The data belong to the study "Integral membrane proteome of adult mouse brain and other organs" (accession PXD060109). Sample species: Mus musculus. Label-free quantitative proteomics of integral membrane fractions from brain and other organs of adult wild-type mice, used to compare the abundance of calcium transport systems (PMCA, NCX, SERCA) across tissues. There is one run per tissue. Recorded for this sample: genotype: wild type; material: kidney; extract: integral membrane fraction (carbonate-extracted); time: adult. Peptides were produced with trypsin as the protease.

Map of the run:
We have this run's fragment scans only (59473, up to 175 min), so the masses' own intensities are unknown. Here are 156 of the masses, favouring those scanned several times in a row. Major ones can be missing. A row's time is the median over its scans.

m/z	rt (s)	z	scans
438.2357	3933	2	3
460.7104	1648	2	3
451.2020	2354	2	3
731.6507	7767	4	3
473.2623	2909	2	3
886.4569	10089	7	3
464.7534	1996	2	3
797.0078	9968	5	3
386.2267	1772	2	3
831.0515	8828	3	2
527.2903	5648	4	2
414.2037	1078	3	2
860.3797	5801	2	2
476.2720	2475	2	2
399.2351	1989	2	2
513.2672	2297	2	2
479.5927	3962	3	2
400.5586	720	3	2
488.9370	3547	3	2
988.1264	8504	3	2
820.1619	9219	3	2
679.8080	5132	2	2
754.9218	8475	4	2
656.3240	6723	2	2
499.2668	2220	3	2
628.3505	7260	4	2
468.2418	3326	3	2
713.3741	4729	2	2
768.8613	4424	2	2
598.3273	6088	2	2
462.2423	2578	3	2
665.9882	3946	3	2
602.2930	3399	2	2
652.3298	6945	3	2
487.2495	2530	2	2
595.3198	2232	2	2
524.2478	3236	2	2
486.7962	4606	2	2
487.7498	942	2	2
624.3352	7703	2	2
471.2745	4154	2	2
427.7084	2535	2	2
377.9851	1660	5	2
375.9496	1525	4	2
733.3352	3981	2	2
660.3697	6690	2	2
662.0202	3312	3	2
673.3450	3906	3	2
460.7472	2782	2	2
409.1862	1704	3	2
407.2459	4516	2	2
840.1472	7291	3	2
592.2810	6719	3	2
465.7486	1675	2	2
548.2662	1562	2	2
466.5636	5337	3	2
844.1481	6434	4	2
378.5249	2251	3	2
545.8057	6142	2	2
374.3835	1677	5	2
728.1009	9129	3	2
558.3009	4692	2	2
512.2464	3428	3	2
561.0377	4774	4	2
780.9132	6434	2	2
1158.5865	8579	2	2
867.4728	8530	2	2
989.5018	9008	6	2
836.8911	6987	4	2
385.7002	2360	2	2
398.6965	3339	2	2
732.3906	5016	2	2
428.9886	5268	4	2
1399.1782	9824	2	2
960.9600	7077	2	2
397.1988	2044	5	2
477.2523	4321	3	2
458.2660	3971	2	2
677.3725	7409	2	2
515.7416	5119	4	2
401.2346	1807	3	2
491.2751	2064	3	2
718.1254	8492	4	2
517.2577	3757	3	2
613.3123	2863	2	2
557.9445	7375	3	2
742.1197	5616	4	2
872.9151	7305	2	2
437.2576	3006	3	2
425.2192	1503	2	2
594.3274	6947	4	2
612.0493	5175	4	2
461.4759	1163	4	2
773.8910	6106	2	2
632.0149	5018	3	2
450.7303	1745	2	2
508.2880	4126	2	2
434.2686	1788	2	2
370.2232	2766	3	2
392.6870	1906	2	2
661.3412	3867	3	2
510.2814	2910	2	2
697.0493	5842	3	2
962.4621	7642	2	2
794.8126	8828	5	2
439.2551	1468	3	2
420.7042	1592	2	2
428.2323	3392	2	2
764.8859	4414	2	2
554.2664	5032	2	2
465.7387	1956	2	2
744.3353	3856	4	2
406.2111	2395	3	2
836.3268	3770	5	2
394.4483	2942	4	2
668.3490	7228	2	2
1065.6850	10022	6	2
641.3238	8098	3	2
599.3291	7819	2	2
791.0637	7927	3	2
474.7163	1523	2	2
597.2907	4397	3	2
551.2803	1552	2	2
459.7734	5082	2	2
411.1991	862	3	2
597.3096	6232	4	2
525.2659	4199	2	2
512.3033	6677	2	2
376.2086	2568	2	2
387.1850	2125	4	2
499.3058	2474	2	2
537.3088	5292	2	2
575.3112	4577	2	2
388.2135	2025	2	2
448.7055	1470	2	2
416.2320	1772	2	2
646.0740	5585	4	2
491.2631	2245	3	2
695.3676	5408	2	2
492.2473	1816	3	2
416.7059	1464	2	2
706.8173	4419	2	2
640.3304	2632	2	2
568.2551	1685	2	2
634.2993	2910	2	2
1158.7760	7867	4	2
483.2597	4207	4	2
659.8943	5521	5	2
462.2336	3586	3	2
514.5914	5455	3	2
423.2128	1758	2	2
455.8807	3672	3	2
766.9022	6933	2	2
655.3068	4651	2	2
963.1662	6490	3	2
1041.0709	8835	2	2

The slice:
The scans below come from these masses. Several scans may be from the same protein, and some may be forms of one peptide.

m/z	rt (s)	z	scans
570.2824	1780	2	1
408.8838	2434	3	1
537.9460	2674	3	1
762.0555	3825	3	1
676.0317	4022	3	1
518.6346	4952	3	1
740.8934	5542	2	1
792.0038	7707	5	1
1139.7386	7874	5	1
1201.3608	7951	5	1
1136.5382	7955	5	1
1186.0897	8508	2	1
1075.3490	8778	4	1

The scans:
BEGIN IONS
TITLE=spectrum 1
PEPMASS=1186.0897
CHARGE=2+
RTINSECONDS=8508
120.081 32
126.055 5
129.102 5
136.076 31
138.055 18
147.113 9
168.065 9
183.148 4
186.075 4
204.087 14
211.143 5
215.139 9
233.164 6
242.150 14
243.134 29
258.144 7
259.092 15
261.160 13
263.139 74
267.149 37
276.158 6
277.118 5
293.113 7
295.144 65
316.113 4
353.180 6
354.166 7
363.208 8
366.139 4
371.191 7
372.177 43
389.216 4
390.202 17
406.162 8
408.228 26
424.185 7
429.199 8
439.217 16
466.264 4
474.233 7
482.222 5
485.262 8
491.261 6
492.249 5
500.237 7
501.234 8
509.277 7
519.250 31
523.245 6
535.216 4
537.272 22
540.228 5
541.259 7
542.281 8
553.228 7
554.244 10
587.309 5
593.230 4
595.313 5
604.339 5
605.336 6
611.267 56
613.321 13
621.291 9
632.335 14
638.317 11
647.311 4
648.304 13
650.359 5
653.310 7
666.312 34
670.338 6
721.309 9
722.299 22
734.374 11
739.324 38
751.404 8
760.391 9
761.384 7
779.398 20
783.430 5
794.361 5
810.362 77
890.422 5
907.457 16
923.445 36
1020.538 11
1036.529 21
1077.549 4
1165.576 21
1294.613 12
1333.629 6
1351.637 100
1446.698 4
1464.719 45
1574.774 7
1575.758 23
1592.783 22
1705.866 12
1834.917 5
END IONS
Matched peaks: 120.081: F immonium; 129.102: y1-H2O; 136.076: Y immonium; 147.113: y1; 215.139: internal-LE-CO; 233.164: internal-FL-CO; 242.150: internal-IQ; 243.134: internal-LE; 258.144: y2-H2O; 259.092: internal-EE; 261.160: internal-FL; 267.149: a2; 276.158: y2; 293.113: internal-YE; 295.144: b2; 316.113: internal-GEE; 353.180: internal-EIQ-H2O; 354.166: internal-LEE-H2O; 371.191: internal-EIQ; 372.177: internal-LEE; 390.202: internal-FLE; 408.228: b3; 429.199: internal-LGEE; 439.217: y3; 485.262: internal-LEEI; 500.237: internal-EEIQ; 509.277: a4; 537.272: b4; 554.244: y4; 611.267: y5; 638.317: a5; 648.304: b5-H2O; 666.312: b5; 721.309: y6-H2O; 722.299: y6-NH3; 739.324: y6; 751.404: a6; 761.384: b6-H2O; 779.398: b6; 810.362: y7; 890.422: b7-NH3; 907.457: b7; 923.445: y8; 1020.538: b8; 1036.529: y9; 1165.576: y10; 1294.613: y11; 1333.629: y12-H2O; 1351.637: y12; 1446.698: y13-H2O; 1464.719: y13; 1574.774: y14-H2O; 1575.758: y14-NH3; 1592.783: y14; 1705.866: y15; 1834.917: y16
Peptide matches: {"FFLEEIQLGEELLAQGDYEK": 0.99}
Protein: Mitochondrial import receptor subunit TOM20 homolog (Tomm20, Q9DCC8)

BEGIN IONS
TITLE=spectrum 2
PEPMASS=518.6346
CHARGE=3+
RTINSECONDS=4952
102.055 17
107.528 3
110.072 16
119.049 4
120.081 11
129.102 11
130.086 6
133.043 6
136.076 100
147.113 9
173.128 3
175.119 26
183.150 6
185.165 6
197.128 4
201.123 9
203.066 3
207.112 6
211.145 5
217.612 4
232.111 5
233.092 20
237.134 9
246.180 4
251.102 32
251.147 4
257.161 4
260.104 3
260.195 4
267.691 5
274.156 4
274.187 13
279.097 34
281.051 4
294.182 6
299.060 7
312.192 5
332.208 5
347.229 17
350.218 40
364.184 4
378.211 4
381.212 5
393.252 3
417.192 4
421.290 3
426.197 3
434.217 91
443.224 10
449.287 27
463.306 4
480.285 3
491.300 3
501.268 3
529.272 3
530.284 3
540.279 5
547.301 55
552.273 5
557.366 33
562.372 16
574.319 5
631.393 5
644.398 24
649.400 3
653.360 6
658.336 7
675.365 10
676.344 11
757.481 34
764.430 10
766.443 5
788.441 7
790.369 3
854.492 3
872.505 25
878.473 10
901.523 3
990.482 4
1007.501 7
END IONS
Matched peaks: 102.055: E immonium; 129.102: y1-H2O; 130.086: y1-NH3; 147.113: y1; 260.195: y2; 426.197: b4-NH3; 443.224: b4; 540.279: b5; 574.319: y5; 653.360: b6; 658.336: y6-NH3; 675.365: y6; 766.443: b7; 788.441: y7; 901.523: y8
Peptide matches: {"KGEQPLLLTNAELK": 0.90}
Protein: Solute carrier family 22 member 23 (Slc22a23, Q3UHH2)
Looks chimeric with: VIHVLSDNELC(cam)VR (3+), giving 175.119: y1; 274.187: y2; 350.218: b3; 434.217: y3; 449.287: b4; 547.301: y4; 562.372: b5; 649.400: b6; 676.344: y5; 764.430: b7; 878.473: b8

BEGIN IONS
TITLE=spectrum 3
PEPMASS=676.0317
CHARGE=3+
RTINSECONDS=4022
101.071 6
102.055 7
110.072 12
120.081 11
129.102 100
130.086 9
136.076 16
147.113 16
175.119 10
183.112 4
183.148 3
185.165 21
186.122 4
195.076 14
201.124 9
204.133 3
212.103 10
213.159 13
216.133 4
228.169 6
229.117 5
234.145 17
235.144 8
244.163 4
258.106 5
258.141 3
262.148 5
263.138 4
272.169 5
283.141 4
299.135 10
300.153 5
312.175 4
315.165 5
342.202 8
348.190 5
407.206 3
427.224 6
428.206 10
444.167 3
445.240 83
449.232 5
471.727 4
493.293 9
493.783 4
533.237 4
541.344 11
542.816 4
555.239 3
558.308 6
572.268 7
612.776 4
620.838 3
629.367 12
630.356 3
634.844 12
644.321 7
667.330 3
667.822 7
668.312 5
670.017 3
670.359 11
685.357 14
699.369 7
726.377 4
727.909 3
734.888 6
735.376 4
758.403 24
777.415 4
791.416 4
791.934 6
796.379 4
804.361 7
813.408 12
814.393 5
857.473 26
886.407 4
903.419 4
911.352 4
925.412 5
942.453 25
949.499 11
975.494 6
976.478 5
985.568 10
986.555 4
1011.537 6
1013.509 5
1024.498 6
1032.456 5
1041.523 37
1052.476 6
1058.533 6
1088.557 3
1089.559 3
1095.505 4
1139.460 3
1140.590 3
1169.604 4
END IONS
Matched peaks: 101.071: Q immonium; 102.055: E immonium; 129.102: y1-H2O; 130.086: y1-NH3; 147.113: y1; 186.122: b2; 201.124: internal-EV-CO; 212.103: internal-PN; 216.133: y2-H2O; 228.169: internal-VK; 229.117: internal-EV; 234.145: y2; 258.106: internal-EQ; 299.135: internal-PNS; 300.153: internal-VEA; 315.165: b3; 348.190: y3; 407.206: b7++; 427.224: y4-H2O; 428.206: y4-NH3; 445.240: y4; 471.727: b8++; 493.293: y9++; 542.816: y10++; 555.239: b5-NH3; 572.268: b5; 629.367: y6; 634.844: b11++; 667.330: b6-H2O; 668.312: b6-NH3; 670.017: parent-H2O+++; 670.359: parent-NH3+++; 685.357: b6; 699.369: b12++; 726.377: b13-NH3++; 727.909: y13++; 734.888: b13++; 758.403: y7; 791.416: b14++; 796.379: b7-NH3; 813.408: b7; 857.473: y8; 925.412: b8-NH3; 942.453: b8; 949.499: y17++; 985.568: y9; 1024.498: b9-NH3; 1041.523: b9; 1169.604: b10
Peptide matches: {"KGEQELQEVKVEAIPNSK": 0.99}
Protein: Neutral amino acid transporter A (Slc1a4, O35874)

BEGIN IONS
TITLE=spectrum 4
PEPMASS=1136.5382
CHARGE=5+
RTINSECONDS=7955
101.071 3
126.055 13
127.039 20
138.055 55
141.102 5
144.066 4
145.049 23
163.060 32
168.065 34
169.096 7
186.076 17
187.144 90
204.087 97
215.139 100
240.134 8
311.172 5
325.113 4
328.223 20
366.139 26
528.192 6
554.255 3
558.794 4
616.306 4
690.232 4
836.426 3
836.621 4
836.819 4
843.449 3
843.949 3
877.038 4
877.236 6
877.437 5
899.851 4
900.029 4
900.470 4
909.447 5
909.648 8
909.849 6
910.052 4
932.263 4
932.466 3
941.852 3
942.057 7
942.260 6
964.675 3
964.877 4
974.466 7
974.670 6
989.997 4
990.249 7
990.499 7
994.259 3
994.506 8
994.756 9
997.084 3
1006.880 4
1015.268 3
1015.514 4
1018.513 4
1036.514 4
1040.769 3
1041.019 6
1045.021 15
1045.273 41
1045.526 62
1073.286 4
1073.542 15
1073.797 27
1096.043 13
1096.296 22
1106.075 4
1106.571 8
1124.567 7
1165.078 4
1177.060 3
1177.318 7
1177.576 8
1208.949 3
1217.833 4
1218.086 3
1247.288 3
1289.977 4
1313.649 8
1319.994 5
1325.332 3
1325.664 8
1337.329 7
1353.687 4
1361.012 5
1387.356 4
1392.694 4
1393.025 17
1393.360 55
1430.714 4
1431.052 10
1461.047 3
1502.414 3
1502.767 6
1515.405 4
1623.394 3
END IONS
Matched peaks: no assignments
Peptide matches: no confident match

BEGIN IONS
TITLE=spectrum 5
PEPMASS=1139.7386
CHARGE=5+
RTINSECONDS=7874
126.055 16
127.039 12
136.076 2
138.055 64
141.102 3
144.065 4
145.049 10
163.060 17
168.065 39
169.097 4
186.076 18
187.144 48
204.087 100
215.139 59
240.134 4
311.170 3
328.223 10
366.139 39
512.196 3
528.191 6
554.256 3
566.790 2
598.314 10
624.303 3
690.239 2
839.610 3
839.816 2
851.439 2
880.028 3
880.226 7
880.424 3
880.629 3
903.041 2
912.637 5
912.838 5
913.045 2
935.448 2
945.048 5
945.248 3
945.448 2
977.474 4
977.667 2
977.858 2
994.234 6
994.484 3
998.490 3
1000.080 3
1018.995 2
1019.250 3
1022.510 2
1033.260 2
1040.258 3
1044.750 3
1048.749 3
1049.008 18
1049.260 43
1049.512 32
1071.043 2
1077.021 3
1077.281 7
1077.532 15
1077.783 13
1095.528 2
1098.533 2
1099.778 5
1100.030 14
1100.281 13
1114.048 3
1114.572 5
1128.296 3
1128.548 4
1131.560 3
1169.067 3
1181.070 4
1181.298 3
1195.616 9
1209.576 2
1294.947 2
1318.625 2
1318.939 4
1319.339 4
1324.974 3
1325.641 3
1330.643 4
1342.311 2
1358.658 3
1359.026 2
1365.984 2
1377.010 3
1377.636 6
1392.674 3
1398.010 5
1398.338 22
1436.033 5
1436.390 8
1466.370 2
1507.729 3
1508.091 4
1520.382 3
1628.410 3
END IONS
Matched peaks: no assignments
Peptide matches: none found

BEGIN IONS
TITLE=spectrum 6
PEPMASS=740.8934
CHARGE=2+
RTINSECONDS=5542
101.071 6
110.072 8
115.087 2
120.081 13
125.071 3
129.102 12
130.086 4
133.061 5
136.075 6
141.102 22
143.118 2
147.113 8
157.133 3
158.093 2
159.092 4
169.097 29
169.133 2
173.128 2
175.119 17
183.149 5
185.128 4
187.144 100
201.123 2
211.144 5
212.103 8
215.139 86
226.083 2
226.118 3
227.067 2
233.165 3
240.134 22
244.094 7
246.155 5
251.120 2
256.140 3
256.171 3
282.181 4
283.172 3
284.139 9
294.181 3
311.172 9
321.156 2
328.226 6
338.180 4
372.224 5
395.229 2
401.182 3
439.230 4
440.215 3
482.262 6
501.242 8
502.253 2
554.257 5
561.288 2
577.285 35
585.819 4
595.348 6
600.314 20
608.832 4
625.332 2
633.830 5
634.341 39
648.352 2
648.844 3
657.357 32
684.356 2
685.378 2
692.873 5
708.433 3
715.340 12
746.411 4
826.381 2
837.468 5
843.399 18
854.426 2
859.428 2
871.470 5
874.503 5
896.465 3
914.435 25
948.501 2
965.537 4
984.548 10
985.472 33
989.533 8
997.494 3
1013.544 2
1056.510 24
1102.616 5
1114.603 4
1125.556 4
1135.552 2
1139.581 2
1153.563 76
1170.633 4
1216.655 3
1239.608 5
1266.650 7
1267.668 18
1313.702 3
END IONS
Matched peaks: 101.071: Q immonium; 136.075: Y immonium; 141.102: internal-PA-CO; 158.093: y1-NH3; 169.097: internal-PA; 175.119: y1; 183.149: internal-LP-CO; 187.144: a2; 211.144: internal-LP; 215.139: b2; 240.134: internal-PAA; 282.181: internal-LPA; 311.172: internal-PAAA; 321.156: y2-NH3; 328.226: b3; 338.180: y2; 439.230: internal-PAAAQ; 501.242: y3; 554.257: internal-PAAAQD; 577.285: y10++; 600.314: y4; 633.830: y11++; 715.340: y5; 843.399: y6; 914.435: y7; 985.472: y8; 1056.510: y9; 1135.552: y10-H2O; 1153.563: y10; 1266.650: y11
Peptide matches: {"TILPAAAQDVYYR": 0.99}
Protein: Dolichyl-diphosphooligosaccharide--protein glycosyltransferase subunit 1 (Rpn1, Q91YQ5)
Looks chimeric with: DQNC(cam)QEILSTFK (2+), giving 147.113: y1; 244.094: b2; 294.181: y2; 395.229: y3; 482.262: y4; 595.348: y5; 708.433: y6; 837.468: y7; 1125.556: y9; 1239.608: y10

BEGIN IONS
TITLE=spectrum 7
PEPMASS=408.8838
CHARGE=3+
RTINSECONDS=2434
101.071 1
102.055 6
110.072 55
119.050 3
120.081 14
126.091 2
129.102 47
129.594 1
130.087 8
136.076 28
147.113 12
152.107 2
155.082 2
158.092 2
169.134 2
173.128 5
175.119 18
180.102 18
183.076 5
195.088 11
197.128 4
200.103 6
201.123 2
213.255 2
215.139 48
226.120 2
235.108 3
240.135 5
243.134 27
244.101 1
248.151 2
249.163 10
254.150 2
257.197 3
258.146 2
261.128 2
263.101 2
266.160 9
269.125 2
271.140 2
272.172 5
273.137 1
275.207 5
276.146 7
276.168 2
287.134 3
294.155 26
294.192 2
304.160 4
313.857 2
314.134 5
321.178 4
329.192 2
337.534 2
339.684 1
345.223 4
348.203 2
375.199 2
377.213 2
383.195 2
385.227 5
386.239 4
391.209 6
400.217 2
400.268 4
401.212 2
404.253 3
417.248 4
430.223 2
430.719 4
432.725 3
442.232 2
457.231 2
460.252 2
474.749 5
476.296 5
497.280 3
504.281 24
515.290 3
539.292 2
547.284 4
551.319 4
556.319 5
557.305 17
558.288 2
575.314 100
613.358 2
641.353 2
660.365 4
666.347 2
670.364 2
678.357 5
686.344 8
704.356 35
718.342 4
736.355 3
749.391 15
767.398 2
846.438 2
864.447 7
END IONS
Matched peaks: 101.071: Q immonium; 136.076: Y immonium; 158.092: y1-NH3; 175.119: y1; 249.163: a2; 258.146: y4++; 272.172: y2; 339.684: y5++; 375.199: y6++; 400.268: y3; 430.223: y7-H2O++; 430.719: y7-NH3++; 474.749: y8++; 497.280: y4-H2O; 515.290: y4; 547.284: b5; 678.357: y5; 749.391: y6
Peptide matches: {"YIAQAYDKPR": 0.90}
Protein: Heat shock protein 75 kDa, mitochondrial (Trap1, Q9CQN1)

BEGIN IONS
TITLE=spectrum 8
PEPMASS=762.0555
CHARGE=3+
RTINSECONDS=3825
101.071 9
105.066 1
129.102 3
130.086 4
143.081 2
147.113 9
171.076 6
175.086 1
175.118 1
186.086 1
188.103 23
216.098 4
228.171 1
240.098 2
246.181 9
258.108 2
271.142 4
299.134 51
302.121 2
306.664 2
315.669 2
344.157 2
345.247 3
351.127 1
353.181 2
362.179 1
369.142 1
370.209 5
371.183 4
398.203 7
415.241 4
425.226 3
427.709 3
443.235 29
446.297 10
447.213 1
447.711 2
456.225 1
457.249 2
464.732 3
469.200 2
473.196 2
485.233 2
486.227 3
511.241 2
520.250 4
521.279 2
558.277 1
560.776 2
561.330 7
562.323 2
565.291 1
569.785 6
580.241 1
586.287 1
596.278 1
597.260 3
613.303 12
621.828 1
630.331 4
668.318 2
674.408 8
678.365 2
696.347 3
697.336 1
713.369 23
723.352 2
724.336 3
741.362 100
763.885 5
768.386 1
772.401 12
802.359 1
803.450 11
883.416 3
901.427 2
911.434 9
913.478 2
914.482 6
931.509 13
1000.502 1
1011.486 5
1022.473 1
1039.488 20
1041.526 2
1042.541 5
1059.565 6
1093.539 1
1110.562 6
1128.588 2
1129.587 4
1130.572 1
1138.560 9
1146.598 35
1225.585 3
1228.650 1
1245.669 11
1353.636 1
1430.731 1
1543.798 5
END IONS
Matched peaks: no assignments
Peptide matches: none found

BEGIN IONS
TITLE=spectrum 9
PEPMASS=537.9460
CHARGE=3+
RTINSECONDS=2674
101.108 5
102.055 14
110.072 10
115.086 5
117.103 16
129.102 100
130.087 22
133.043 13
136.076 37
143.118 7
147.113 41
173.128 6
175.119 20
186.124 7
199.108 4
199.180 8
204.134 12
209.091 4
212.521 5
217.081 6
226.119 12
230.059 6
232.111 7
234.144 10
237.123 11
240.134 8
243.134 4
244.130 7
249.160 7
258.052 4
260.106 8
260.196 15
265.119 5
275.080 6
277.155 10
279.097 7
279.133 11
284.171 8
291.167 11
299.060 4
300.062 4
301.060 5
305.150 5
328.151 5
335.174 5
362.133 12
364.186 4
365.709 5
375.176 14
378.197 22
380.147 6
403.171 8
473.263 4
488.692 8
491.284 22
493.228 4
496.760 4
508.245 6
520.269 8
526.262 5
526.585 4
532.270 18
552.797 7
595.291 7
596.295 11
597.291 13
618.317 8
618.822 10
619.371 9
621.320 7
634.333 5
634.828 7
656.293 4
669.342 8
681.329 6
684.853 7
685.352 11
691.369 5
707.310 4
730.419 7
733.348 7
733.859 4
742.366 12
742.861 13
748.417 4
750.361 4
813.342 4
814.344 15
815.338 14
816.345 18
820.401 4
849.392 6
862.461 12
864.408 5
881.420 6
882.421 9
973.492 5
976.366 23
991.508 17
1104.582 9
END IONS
Matched peaks: 101.108: a1; 102.055: E immonium; 129.102: y1-H2O; 130.087: y1-NH3; 136.076: Y immonium; 147.113: y1; 186.124: y2-H2O; 204.134: y2; 226.119: b2-H2O; 244.130: b2; 291.167: y3; 328.151: b3-NH3; 362.133: internal-DTY-H2O; 365.709: y7-H2O++; 378.197: y4; 380.147: internal-DTY; 473.263: y5-H2O; 491.284: y5; 493.228: internal-DTYL; 508.245: b4; 532.270: parent-NH3+++; 552.797: y10++; 619.371: y6; 621.320: b5; 634.333: y11++; 684.853: y12++; 685.352: y12++ M+1; 730.419: y7-H2O; 733.348: b13++; 733.859: y13-NH3++; 742.366: y13++; 742.861: y13++ M+1; 748.417: y7; 750.361: b6; 862.461: y8; 864.408: b7; 973.492: y9-H2O; 991.508: y9; 1104.582: y10
Peptide matches: {"KDTYLENEKLSSGK": 0.99}
Protein: Dolichyl-diphosphooligosaccharide--protein glycosyltransferase subunit 1 (Rpn1, Q91YQ5)

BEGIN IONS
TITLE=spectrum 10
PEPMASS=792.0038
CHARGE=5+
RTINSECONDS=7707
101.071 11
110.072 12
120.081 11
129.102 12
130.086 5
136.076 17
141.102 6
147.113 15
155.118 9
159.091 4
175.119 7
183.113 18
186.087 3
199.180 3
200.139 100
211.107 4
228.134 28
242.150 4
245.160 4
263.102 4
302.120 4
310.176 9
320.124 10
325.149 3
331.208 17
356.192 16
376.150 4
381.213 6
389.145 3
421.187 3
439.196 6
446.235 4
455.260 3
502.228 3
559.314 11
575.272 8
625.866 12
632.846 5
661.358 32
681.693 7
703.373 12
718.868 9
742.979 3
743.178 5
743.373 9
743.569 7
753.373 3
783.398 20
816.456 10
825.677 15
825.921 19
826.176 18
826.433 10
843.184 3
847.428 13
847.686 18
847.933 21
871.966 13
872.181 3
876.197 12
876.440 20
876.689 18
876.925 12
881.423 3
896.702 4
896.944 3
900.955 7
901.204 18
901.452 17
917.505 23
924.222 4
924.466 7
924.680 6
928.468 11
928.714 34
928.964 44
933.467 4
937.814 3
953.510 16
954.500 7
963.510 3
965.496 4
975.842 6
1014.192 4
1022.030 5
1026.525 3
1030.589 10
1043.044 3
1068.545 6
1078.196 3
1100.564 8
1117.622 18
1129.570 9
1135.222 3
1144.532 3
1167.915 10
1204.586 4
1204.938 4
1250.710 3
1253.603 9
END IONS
Matched peaks: 101.071: Q immonium; 110.072: H immonium; 120.081: F immonium; 129.102: y1-H2O; 130.086: y1-NH3; 136.076: Y immonium; 147.113: y1; 200.139: a2; 211.107: b2-NH3; 228.134: b2; 310.176: y2; 356.192: b3; 376.150: internal-PYD; 381.213: y3; 455.260: b4; 625.866: y11++; 681.693: y17+++; 937.814: y24+++; 953.510: y16++; 1022.030: y17++; 1100.564: y28+++; 1129.570: y29+++; 1167.915: y30+++
Peptide matches: {"NIQVDSPYDISRAPDELHYTYLDTFGRPVIVAYK": 0.90}
Protein: Dolichyl-diphosphooligosaccharide--protein glycosyltransferase subunit 1 (Rpn1, Q91YQ5)

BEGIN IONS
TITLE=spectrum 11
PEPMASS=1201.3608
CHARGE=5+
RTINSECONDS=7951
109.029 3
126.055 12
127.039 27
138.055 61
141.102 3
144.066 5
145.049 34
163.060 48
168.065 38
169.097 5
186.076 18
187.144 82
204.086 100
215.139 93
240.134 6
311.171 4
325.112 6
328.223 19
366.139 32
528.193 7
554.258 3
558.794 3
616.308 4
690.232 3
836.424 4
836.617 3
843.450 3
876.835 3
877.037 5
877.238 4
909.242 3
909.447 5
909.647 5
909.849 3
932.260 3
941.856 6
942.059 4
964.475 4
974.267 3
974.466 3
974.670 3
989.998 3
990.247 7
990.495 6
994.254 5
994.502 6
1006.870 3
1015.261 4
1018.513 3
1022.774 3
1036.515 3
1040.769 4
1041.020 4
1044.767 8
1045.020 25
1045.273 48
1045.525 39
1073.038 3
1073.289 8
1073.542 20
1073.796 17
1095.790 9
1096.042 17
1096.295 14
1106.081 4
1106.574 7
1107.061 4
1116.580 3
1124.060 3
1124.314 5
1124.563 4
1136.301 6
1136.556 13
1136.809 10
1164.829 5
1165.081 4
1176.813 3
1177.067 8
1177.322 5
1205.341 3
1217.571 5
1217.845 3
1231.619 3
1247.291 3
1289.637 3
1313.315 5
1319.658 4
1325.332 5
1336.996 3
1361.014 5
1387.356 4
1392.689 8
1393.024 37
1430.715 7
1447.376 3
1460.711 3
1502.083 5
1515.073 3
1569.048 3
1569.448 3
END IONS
Matched peaks: no assignments
Peptide matches: unidentified

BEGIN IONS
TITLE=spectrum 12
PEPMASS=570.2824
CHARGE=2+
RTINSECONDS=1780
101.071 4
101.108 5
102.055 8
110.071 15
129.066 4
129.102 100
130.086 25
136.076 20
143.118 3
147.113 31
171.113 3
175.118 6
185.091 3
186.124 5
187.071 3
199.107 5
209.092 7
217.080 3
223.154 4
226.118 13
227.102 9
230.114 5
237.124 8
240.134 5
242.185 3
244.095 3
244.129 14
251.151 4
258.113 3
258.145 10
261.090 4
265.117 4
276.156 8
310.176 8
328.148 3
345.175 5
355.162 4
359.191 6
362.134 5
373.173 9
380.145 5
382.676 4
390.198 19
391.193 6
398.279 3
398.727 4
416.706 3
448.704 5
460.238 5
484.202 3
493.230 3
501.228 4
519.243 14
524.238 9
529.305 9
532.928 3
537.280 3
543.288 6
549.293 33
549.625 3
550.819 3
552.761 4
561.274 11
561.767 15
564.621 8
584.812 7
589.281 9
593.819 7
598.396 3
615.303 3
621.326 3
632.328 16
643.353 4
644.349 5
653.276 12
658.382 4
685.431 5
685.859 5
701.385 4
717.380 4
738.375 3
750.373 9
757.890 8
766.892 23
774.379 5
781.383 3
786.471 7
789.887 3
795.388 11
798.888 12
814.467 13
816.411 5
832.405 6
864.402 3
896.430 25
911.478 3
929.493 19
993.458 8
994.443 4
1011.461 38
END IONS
Against scan 9, this peptide measures about 472.27 Da lighter. Shared peaks include scan 9's b2, b5, b6, b7 and y1. Shifted by that mass: that scan's y7 to 276.156 (y2 here), y8 to 390.198 (y3 here), y9 to 519.243 (y4 here), y10 to 632.328 (y5 here).
Matched peaks: 101.108: a1; 102.055: E immonium; 129.102: y1-H2O; 130.086: y1-NH3; 136.076: Y immonium; 147.113: y1; 226.118: b2-H2O; 227.102: b2-NH3; 244.129: b2; 258.145: y2-H2O; 276.156: y2; 328.148: b3-NH3; 345.175: b3; 362.134: internal-DTY-H2O; 373.173: y3-NH3; 380.145: internal-DTY; 390.198: y3; 493.230: internal-DTYL; 501.228: y4-H2O; 519.243: y4; 561.274: parent-H2O++; 561.767: parent-NH3++; 615.303: y5-NH3; 621.326: b5; 632.328: y5; 750.373: b6; 795.388: y6; 864.402: b7; 896.430: y7; 993.458: b8; 994.443: y8-NH3; 1011.461: y8
Peptide matches: {"KDTYLENEK": 0.99}
Protein: Dolichyl-diphosphooligosaccharide--protein glycosyltransferase subunit 1 (Rpn1, Q91YQ5)

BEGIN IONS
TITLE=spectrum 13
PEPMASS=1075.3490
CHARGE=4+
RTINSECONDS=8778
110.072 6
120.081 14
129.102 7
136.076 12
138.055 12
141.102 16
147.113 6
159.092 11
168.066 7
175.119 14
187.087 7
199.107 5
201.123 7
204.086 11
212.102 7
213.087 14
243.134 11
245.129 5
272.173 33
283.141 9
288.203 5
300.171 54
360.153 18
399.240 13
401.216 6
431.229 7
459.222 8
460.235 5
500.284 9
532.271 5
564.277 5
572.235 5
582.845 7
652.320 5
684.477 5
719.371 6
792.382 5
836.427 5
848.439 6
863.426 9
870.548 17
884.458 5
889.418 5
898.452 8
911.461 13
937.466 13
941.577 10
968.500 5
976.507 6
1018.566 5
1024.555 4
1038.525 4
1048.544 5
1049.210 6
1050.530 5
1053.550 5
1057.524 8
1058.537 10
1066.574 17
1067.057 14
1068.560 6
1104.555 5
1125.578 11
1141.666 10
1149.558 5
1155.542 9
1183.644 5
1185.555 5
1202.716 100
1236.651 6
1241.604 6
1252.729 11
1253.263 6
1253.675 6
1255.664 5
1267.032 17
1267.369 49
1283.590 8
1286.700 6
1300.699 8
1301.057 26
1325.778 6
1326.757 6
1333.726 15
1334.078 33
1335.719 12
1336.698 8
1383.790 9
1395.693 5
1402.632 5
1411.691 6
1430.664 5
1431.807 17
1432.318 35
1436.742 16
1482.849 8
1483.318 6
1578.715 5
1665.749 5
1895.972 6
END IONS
Matched peaks: 120.081: F immonium; 159.092: W immonium; 175.119: y1; 272.173: a2; 288.203: y2; 300.171: b2; 360.153: internal-PDF; 399.240: b3; 459.222: internal-PDFV; 500.284: b4; 684.477: y6; 870.548: y8; 898.452: b16++; 941.577: y9; 1050.530: b9-H2O; 1068.560: b9; 1141.666: y11; 1202.716: y22++; 1236.651: b11; 1267.032: y35+++; 1267.369: y35+++ M+1; 1300.699: y36+++; 1325.778: y24++; 1333.726: y37+++; 1335.719: b12; 1431.807: y26++; 1432.318: y26++ M+1; 1436.742: b13
Peptide matches: {"LWVTPGEREPAVTPDFVPFVQLRPLNVVAEAGEAVLLLR": 0.90}
Protein: Uncharacterized protein KIAA2013 (Kiaa2013, Q91X21)

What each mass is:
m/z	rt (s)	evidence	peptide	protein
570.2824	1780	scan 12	KDTYLENEK	Rpn1
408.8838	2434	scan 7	YIAQAYDKPR	Trap1
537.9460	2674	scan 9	KDTYLENEKLSSGK	Rpn1
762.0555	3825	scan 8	not assigned	-
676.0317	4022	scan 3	KGEQELQEVKVEAIPNSK	Slc1a4
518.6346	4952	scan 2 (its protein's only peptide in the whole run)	KGEQPLLLTNAELK	Slc22a23 (rests on one peptide)
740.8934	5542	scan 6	TILPAAAQDVYYR	Rpn1
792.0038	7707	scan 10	NIQVDSPYDISRAPDELHYTYLDTFGRPVIVAYK	Rpn1
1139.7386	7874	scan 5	not assigned	-
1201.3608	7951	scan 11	not assigned	-
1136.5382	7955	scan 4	not assigned	-
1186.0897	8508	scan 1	FFLEEIQLGEELLAQGDYEK	Tomm20
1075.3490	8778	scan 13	LWVTPGEREPAVTPDFVPFVQLRPLNVVAEAGEAVLLLR	Kiaa2013

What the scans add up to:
- Scans 6, 9, 10 and 12: 4 peptides of Dolichyl-diphosphooligosaccharide--protein glycosyltransferase subunit 1 (Rpn1, Q91YQ5). These scans cover residues 283-295, 381-414 and 580-593 of its 608 residues.